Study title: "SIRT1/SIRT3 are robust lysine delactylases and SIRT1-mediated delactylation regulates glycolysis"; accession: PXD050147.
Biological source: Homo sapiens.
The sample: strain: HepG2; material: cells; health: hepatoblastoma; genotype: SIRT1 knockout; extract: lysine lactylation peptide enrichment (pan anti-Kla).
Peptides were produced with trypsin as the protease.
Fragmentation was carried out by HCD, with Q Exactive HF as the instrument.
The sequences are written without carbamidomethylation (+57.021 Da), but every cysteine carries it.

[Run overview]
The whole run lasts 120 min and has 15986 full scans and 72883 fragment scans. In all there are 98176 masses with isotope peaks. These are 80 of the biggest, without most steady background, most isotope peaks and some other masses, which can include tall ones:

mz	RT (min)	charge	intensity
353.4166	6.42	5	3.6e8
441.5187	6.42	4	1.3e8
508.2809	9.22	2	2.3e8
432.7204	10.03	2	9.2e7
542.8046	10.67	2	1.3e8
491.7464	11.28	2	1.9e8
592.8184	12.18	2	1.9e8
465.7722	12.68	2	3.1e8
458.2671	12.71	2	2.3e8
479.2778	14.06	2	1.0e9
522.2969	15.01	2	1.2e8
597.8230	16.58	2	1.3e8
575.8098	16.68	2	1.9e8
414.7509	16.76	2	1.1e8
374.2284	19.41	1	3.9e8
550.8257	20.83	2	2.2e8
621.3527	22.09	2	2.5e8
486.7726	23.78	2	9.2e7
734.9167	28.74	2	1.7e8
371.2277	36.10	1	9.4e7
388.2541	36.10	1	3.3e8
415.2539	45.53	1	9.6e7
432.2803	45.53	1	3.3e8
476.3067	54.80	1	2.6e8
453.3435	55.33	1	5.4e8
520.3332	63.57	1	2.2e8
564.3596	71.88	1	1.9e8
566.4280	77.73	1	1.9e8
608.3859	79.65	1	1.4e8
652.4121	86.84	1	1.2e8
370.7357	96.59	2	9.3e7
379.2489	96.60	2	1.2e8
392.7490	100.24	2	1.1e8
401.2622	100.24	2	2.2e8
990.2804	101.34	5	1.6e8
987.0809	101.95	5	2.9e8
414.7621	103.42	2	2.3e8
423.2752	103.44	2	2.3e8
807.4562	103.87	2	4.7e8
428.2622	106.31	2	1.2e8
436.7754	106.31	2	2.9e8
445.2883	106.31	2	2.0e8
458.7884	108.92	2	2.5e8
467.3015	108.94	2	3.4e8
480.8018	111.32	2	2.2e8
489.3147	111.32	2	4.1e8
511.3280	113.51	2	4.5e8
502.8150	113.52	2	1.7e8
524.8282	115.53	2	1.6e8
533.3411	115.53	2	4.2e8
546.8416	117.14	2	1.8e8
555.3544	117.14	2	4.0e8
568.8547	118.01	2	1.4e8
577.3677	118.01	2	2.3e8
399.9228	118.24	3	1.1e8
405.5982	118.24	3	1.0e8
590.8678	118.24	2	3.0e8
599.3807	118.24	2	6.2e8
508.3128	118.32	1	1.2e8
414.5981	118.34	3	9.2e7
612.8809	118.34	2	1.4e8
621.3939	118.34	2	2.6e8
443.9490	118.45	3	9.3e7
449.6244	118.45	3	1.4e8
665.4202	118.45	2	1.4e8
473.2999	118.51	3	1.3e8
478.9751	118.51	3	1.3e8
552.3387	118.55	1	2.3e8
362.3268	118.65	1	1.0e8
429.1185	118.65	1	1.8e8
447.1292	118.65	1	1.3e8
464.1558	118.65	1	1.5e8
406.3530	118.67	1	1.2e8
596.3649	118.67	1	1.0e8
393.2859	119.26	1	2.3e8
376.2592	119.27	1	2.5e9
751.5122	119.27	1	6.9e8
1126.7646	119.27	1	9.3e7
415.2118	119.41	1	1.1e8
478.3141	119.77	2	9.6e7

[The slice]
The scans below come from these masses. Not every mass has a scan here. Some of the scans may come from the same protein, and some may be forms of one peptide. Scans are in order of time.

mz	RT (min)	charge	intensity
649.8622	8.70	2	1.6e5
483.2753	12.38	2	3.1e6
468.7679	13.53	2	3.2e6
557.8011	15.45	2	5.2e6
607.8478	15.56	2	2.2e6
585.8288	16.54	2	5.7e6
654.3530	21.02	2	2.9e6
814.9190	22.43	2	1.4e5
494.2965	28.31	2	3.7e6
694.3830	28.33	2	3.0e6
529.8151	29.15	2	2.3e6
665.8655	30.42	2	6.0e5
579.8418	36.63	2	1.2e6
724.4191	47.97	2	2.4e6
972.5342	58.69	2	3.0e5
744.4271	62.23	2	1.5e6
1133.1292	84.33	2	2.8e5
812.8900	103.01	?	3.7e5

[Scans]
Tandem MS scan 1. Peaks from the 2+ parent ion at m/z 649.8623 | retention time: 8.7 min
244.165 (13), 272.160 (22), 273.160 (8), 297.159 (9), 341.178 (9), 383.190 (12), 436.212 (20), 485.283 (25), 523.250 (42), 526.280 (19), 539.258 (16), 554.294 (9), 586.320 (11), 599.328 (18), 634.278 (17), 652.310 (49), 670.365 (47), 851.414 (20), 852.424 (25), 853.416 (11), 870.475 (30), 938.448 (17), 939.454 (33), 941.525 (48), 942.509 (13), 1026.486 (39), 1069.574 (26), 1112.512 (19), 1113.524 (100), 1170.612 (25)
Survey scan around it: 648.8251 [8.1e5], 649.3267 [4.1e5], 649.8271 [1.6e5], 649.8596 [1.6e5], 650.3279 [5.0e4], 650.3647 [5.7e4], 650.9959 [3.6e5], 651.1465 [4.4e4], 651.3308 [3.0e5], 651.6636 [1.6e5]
Top candidate: KTQAK[Lactyl]ANPAAAR [75%]
Source protein: Treacle protein (TCOF1, Q13428), if the peptide is right
Marked peaks: y(5) (485.283), y(6) (599.328), y(7) (670.365), y(8) (870.475), y(9) (941.525), y(10) (1069.574), y(11) (1170.612), b(3)-NH3 (341.178), b(11)-NH3++ (554.294)

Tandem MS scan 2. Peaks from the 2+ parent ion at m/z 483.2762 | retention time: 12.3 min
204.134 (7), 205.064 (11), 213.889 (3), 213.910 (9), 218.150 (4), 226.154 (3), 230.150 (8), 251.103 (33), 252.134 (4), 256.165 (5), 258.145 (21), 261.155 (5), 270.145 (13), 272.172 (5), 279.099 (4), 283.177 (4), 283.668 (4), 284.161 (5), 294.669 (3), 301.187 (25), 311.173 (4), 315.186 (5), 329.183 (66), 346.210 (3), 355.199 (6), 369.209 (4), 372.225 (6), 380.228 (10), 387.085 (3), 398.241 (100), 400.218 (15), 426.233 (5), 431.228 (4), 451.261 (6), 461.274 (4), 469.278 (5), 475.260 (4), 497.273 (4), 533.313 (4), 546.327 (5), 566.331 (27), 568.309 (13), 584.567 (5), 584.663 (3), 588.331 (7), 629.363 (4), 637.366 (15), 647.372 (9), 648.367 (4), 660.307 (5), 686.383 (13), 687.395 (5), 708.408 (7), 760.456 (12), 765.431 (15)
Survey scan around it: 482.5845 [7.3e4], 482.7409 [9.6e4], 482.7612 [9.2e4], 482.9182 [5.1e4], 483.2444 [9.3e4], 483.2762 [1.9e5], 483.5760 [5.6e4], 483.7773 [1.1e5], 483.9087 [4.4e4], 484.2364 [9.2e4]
Top candidate: K[Lactyl]GAAPAPPGK [75%]
Source protein: Treacle protein (TCOF1, Q13428), if the peptide is right
Marked peaks: y(2) (204.134), y(3) (301.187), y(4) (398.241), y(5) (469.278), y(6) (566.331), y(6)++ (283.668), y(7) (637.366), y(8) (708.408), y(9) (765.431), b(2) (258.145), b(3) (329.183), b(4) (400.218), b(5) (497.273), b(6) (568.309), y(3)-H2O (283.177), y(3)-NH3 (284.161), y(4)-H2O (380.228), b(3)-H2O (311.173), a(2) (230.150), a(4) (372.225), internal PPG (252.134)

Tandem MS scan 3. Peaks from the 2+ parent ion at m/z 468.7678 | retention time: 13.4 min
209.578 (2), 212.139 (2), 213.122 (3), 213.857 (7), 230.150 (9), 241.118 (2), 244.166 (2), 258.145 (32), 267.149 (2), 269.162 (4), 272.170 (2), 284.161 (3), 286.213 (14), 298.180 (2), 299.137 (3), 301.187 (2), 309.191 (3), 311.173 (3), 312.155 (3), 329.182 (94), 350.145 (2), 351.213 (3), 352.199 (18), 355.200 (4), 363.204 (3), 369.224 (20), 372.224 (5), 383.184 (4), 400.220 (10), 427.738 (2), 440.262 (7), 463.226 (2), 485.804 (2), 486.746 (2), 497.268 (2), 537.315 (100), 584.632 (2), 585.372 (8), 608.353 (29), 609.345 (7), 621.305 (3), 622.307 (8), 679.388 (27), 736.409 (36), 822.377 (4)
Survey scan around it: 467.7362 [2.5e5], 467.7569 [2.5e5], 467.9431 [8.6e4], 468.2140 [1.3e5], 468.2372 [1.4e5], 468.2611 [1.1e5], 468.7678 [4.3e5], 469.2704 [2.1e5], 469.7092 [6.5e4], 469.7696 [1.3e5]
Top candidate: K[Lactyl]GAAPAPPR [75%]
Source protein: Treacle protein (TCOF1, Q13428), if the peptide is right
Marked peaks: y(2) (272.170), y(3) (369.224), y(4) (440.262), y(5) (537.315), y(5)++ (269.162), y(6) (608.353), y(7) (679.388), y(8) (736.409), b(2) (258.145), b(3) (329.182), b(4) (400.220), b(5) (497.268), y(3)-H2O (351.213), y(3)-NH3 (352.199), b(2)-NH3 (241.118), b(3)-H2O (311.173), b(3)-NH3 (312.155), a(2) (230.150), a(3) (301.187), a(4) (372.224), internal PAPP (363.204)

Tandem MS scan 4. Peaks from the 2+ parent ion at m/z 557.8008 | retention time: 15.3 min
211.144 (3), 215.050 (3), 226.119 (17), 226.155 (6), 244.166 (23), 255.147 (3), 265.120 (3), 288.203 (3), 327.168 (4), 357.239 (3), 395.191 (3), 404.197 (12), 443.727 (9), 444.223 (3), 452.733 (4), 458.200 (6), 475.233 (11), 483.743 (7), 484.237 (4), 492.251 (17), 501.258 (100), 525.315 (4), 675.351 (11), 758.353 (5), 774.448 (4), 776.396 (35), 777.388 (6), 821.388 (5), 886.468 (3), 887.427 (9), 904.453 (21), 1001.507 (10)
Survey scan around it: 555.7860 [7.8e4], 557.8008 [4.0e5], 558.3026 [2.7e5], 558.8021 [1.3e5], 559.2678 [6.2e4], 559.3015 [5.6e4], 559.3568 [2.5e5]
Top candidate: IPQTK[Lactyl]ACPK [75%]
Source protein: Treacle protein (TCOF1, Q13428), if the peptide is right
Marked peaks: y(2) (244.166), y(3) (404.197), y(4) (475.233), y(5) (675.351), y(6) (776.396), y(7) (904.453), y(7)++ (452.733), y(8) (1001.507), y(8)++ (501.258), b(2) (211.144), y(2)-H2O (226.155), y(7)-NH3 (887.427), y(7)-H2O++ (443.727), y(7)-NH3++ (444.223), y(8)-H2O++ (492.251), internal PQ (226.119), internal PQT (327.168), internal PQTK[Lactyl]AC (758.353)

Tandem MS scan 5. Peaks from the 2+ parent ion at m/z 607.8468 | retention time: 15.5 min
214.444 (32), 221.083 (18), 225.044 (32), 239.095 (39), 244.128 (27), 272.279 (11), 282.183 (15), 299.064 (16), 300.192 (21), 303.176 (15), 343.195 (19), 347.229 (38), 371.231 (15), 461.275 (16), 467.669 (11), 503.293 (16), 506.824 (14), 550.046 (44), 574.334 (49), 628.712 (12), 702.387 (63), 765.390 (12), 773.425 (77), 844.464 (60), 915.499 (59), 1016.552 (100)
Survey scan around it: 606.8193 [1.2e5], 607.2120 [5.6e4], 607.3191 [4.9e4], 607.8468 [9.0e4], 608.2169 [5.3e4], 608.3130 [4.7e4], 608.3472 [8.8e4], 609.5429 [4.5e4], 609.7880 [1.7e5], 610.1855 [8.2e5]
Top candidate: VVTAAAQAK[Lactyl]QR [75%]
Source protein: Treacle protein (TCOF1, Q13428), if the peptide is right
Marked peaks: y(2) (303.176), y(3) (503.293), y(4) (574.334), y(5) (702.387), y(6) (773.425), y(7) (844.464), y(8) (915.499), y(9) (1016.552), b(3) (300.192), b(4) (371.231), b(3)-H2O (282.183), internal TAA (244.128), internal VTAA (343.195)

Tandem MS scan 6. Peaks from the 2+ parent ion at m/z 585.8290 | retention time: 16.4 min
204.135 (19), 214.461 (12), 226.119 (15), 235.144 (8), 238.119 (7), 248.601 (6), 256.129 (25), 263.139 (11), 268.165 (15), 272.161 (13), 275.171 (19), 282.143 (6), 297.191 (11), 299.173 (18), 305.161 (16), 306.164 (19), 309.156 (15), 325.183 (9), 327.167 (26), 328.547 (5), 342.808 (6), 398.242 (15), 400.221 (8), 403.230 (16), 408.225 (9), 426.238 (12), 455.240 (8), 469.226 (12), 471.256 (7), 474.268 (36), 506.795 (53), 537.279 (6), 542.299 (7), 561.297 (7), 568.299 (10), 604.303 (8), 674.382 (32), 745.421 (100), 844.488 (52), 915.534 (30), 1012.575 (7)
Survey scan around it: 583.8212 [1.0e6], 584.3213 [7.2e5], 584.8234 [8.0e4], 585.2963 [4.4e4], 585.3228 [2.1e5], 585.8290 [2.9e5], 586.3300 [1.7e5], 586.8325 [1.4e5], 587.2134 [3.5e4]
Top candidate: TGPAVAK[Lactyl]AQAGK [75%]
Source protein: Treacle protein (TCOF1, Q13428), if the peptide is right
Marked peaks: y(2) (204.135), y(3) (275.171), y(4) (403.230), y(5) (474.268), y(6) (674.382), y(7) (745.421), y(8) (844.488), y(9) (915.534), y(10) (1012.575), y(10)++ (506.795), b(3) (256.129), b(4) (327.167), b(5) (426.238), b(3)-H2O (238.119), b(4)-H2O (309.156), b(5)-H2O (408.225), a(4) (299.173), a(5) (398.242), internal GPA (226.119), internal PAV (268.165), internal AK[Lactyl] (272.161), internal K[Lactyl]AQ (400.221), internal AK[Lactyl]AQ (471.256)

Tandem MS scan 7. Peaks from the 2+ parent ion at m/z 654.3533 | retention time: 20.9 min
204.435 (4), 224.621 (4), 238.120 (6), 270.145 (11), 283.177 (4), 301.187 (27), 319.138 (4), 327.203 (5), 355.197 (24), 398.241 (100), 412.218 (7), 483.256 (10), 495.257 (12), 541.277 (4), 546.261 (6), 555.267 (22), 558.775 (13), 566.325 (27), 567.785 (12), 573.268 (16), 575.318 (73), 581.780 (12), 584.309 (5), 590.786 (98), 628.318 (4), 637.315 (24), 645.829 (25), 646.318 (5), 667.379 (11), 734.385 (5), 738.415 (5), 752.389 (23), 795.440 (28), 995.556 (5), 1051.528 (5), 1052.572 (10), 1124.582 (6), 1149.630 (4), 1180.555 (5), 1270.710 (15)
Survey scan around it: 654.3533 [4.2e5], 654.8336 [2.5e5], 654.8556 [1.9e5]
Top candidate: GTPGK[Lactyl]GATPAPPGK [75%]
Source protein: Treacle protein (TCOF1, Q13428), if the peptide is right
Marked peaks: y(3) (301.187), y(4) (398.241), y(6) (566.325), y(7) (667.379), y(8) (738.415), y(9) (795.440), y(10) (995.556), y(11) (1052.572), y(12) (1149.630), y(12)++ (575.318), y(3)-H2O (283.177), b(3)-H2O (238.120), b(5)-H2O (495.257), internal ATP (270.145), internal PGK[Lactyl] (355.197), internal PGK[Lactyl]G (412.218), internal PGK[Lactyl]GA (483.256), internal PGK[Lactyl]GAT (584.309)

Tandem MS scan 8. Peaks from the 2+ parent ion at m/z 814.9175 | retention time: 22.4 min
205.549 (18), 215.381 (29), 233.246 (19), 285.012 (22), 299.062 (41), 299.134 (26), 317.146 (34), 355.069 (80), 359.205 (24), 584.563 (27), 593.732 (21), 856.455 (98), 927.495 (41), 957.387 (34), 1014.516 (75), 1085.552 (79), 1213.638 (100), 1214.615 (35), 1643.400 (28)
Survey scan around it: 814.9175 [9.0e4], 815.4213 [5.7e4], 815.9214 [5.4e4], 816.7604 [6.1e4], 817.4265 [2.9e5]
Top candidate: TSQVGAASAPAK[Lactyl]ESPR [40%]
Source protein: Treacle protein (TCOF1, Q13428), if the peptide is right
Marked peaks: y(3) (359.205), y(7) (856.455), y(8) (927.495), y(9) (1014.516), y(10) (1085.552), y(12) (1213.638), b(3) (317.146), b(3)-H2O (299.134)

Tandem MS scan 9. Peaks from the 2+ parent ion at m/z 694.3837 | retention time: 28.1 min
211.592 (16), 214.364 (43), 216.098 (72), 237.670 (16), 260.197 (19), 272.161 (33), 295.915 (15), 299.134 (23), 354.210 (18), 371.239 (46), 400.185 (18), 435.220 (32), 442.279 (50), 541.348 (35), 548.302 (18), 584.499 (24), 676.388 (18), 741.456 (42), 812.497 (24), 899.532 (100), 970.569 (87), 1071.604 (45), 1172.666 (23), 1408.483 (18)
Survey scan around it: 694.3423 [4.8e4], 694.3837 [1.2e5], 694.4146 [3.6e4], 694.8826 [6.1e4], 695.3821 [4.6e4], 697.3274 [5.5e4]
Top candidate: TNTTASAK[Lactyl]VAPVR [75%]
Source protein: Treacle protein (TCOF1, Q13428), if the peptide is right
Marked peaks: y(3) (371.239), y(4) (442.279), y(5) (541.348), y(6) (741.456), y(7) (812.497), y(8) (899.532), y(9) (970.569), y(10) (1071.604), y(11) (1172.666), b(2) (216.098), y(3)-NH3 (354.210), b(3)-H2O (299.134), b(4)-H2O (400.185), internal AK[Lactyl] (272.161)

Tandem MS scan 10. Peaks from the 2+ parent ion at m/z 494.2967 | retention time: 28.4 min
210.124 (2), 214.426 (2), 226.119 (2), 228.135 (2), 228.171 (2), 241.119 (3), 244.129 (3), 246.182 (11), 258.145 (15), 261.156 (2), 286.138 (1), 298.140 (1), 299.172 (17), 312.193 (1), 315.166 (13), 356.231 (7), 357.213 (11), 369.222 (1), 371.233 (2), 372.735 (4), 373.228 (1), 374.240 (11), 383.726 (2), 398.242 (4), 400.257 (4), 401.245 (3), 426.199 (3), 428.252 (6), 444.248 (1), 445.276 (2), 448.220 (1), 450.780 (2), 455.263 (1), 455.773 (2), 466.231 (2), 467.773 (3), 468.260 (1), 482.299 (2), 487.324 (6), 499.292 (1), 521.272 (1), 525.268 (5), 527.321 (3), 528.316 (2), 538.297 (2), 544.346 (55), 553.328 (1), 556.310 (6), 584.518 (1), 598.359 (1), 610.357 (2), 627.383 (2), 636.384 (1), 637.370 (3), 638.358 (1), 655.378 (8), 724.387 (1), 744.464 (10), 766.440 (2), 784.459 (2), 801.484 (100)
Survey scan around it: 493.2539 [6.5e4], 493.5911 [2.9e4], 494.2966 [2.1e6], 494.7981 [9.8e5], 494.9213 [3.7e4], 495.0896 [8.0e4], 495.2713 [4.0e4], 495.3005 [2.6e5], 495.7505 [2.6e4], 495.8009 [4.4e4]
Top candidate: SVGK[Lactyl]GLQVK [75%]
Source protein: Treacle protein (TCOF1, Q13428), if the peptide is right
Marked peaks: y(2) (246.182), y(3) (374.240), y(4) (487.324), y(5) (544.346), y(6) (744.464), y(6)++ (372.735), y(7) (801.484), y(7)++ (401.245), y(8)++ (450.780), b(3) (244.129), b(4) (444.248), y(2)-H2O (228.171), y(3)-H2O (356.231), y(3)-NH3 (357.213), y(5)-NH3 (527.321), y(7)-NH3 (784.459), b(3)-H2O (226.119), internal QV (228.135), internal GK[Lactyl] (258.145), internal GLQ (299.172), internal GK[Lactyl]G (315.166), internal GLQV (398.242), internal GK[Lactyl]GL (428.252), internal K[Lactyl]GLQ (499.292)

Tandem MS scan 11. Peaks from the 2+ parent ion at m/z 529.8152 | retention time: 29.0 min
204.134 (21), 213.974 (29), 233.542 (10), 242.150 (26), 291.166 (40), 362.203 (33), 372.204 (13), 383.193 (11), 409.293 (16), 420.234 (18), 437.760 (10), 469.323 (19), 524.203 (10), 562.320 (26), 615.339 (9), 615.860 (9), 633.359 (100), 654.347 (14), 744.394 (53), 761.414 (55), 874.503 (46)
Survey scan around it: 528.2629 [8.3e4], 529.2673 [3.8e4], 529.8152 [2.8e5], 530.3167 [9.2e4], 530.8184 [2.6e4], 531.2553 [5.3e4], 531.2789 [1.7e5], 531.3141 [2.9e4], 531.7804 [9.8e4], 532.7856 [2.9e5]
Top candidate: ALLQAK[Lactyl]ASGK [75%]
Source protein: Treacle protein (TCOF1, Q13428), if the peptide is right
Marked peaks: y(2) (204.134), y(3) (291.166), y(4) (362.203), y(5) (562.320), y(6) (633.359), y(7) (761.414), y(8) (874.503), y(8)++ (437.760), y(6)-H2O (615.339), y(7)-NH3 (744.394), y(7)-H2O++ (372.204), internal LQ (242.150)

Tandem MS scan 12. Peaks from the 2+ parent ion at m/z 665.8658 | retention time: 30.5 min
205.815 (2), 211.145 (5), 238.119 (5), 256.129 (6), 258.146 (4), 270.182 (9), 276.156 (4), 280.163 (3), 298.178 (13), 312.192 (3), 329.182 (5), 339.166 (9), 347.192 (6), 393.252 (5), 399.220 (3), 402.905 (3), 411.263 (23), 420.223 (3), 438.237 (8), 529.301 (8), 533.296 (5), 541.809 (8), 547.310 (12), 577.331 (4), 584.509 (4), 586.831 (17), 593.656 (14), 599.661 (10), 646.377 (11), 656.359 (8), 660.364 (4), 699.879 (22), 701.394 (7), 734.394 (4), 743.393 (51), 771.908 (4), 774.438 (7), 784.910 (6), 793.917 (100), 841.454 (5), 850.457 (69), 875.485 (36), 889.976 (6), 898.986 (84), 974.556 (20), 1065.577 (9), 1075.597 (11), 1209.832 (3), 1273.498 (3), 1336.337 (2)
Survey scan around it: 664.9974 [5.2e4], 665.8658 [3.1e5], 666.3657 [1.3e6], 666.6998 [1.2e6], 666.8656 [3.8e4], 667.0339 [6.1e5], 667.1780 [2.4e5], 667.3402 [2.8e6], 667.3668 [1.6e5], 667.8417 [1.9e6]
Top candidate: TGPTVTQVK[Lactyl]AEK [75%]
Source protein: Treacle protein (TCOF1, Q13428), if the peptide is right
Marked peaks: y(2) (276.156), y(3) (347.192), y(4) (547.310), y(5) (646.377), y(6) (774.438), y(7) (875.485), y(8) (974.556), y(9) (1075.597), y(10)++ (586.831), b(3) (256.129), y(2)-H2O (258.146), y(3)-H2O (329.182), y(4)-H2O (529.301), b(3)-H2O (238.119), b(4)-H2O (339.166), internal PTV-H2O (280.163), internal PTV (298.178)

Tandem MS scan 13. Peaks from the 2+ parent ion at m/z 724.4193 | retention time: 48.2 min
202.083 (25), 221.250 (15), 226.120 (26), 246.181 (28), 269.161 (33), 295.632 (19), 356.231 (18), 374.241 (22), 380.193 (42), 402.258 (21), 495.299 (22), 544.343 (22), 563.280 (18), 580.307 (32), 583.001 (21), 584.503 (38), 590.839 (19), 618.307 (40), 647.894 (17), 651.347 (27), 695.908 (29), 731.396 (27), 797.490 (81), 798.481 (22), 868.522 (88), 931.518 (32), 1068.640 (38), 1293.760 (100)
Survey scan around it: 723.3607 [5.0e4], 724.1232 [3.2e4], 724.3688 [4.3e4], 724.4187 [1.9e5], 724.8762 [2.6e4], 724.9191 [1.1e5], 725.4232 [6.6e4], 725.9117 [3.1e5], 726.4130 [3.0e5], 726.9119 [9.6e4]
Top candidate: GPPQK[Lactyl]AGPVAVQVK [75%]
Source protein: Treacle protein (TCOF1, Q13428), if the peptide is right
Marked peaks: y(2) (246.181), y(3) (374.241), y(5) (544.343), y(8) (797.490), y(9) (868.522), y(10) (1068.640), y(12) (1293.760), y(13)++ (695.908), b(4) (380.193), b(5) (580.307), b(6) (651.347), y(3)-H2O (356.231), b(5)-NH3 (563.280), internal PQ (226.120)

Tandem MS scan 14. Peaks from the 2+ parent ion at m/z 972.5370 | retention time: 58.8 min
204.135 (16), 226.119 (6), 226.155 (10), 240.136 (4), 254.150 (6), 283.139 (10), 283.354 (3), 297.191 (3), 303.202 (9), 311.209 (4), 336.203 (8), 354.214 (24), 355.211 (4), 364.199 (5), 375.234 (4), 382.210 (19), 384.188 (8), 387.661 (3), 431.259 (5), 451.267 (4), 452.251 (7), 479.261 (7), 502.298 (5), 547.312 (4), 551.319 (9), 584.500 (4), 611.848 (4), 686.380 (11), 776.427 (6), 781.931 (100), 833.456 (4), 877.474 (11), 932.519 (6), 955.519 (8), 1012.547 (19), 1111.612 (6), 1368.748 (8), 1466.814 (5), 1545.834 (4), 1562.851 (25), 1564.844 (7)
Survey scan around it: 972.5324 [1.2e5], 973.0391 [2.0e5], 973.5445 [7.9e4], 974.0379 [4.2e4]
Top candidate: GAGPVPPGK[Lactyl]VGPATPSAQVGK [75%]
Source protein: Treacle protein (TCOF1, Q13428), if the peptide is right
Marked peaks: y(2) (204.135), y(3) (303.202), y(4) (431.259), y(5) (502.298), y(7) (686.380), y(10) (955.519), y(11) (1012.547), y(12) (1111.612), y(14) (1368.748), y(16) (1562.851), y(16)++ (781.931), b(4) (283.139), b(5) (382.210), b(6) (479.261), b(9) (833.456), b(10) (932.519), y(12)-H2O++ (547.312), y(16)-NH3 (1545.834), b(5)-H2O (364.199), a(5) (354.214), a(6) (451.267), internal AGP (226.119), internal GPV (254.150), internal PSAQ (384.188), internal PPGK[Lactyl] (452.251), internal PPGK[Lactyl]V (551.319)

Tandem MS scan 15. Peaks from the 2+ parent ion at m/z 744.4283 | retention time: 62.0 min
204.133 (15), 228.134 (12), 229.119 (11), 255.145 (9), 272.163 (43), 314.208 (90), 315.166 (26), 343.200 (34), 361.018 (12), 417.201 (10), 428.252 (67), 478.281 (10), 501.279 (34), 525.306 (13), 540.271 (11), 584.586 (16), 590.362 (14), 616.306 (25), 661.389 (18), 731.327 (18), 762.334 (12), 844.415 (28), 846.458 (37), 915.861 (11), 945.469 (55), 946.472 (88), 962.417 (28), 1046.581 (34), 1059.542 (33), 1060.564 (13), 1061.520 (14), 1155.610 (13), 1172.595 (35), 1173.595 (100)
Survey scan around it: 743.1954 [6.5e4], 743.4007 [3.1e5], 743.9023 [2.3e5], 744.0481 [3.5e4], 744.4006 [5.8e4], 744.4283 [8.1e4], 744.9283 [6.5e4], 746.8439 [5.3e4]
Top candidate: TGLAVTVGQAK[Lactyl]SVGK [80%] or TGLAVTVGQAKSVGK[Lactyl] [5%]
Same sequence; the site is what is uncertain.
Source protein: Treacle protein (TCOF1, Q13428)
Marked peaks, taking the likeliest candidate: y(2) (204.133), y(5) (590.362), y(6) (661.389), y(8) (846.458), y(10) (1046.581), b(3) (272.163), b(4) (343.200), b(6)-H2O (525.306)

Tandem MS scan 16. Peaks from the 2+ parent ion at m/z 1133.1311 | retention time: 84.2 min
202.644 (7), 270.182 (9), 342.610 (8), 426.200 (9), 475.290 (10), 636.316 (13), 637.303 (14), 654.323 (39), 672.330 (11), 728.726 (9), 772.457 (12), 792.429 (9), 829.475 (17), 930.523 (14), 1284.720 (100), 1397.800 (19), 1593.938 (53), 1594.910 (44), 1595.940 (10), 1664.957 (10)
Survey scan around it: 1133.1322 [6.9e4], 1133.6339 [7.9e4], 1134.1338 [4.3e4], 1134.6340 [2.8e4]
Top candidate: GSLGQGTAPVLPGK[Lactyl]TGPTVTQVK [40%]
Source protein: Treacle protein (TCOF1, Q13428), if the peptide is right
Marked peaks: y(4) (475.290), y(7) (772.457), y(8) (829.475), y(9) (930.523), y(12) (1284.720), y(13) (1397.800), y(15) (1593.938), y(16) (1664.957), b(8) (672.330), b(5)-NH3 (426.200), b(8)-H2O (654.323)

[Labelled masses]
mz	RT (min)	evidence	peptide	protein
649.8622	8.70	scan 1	KTQAK[Lactyl]ANPAAAR (uncertain)	TCOF1, if the peptide is right
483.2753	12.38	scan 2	K[Lactyl]GAAPAPPGK (uncertain)	TCOF1, if the peptide is right
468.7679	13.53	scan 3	K[Lactyl]GAAPAPPR (uncertain)	TCOF1, if the peptide is right
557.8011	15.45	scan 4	IPQTK[Lactyl]ACPK (uncertain)	TCOF1, if the peptide is right
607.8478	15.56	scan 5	VVTAAAQAK[Lactyl]QR (uncertain)	TCOF1, if the peptide is right
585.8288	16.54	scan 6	TGPAVAK[Lactyl]AQAGK (uncertain)	TCOF1, if the peptide is right
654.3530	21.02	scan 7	GTPGK[Lactyl]GATPAPPGK (uncertain)	TCOF1, if the peptide is right
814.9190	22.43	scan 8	TSQVGAASAPAK[Lactyl]ESPR (only a guess)	TCOF1, if the peptide is right
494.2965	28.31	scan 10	SVGK[Lactyl]GLQVK (uncertain)	TCOF1, if the peptide is right
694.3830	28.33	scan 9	TNTTASAK[Lactyl]VAPVR (uncertain)	TCOF1, if the peptide is right
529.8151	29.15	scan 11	ALLQAK[Lactyl]ASGK (uncertain)	TCOF1, if the peptide is right
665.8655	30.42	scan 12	TGPTVTQVK[Lactyl]AEK (uncertain)	TCOF1, if the peptide is right
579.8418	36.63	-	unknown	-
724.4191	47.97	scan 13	GPPQK[Lactyl]AGPVAVQVK (uncertain)	TCOF1, if the peptide is right
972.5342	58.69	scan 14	GAGPVPPGK[Lactyl]VGPATPSAQVGK (uncertain)	TCOF1, if the peptide is right
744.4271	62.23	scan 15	TGLAVTVGQAK[Lactyl]SVGK (site uncertain)	TCOF1
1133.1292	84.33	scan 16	GSLGQGTAPVLPGK[Lactyl]TGPTVTQVK (only a guess)	TCOF1, if the peptide is right
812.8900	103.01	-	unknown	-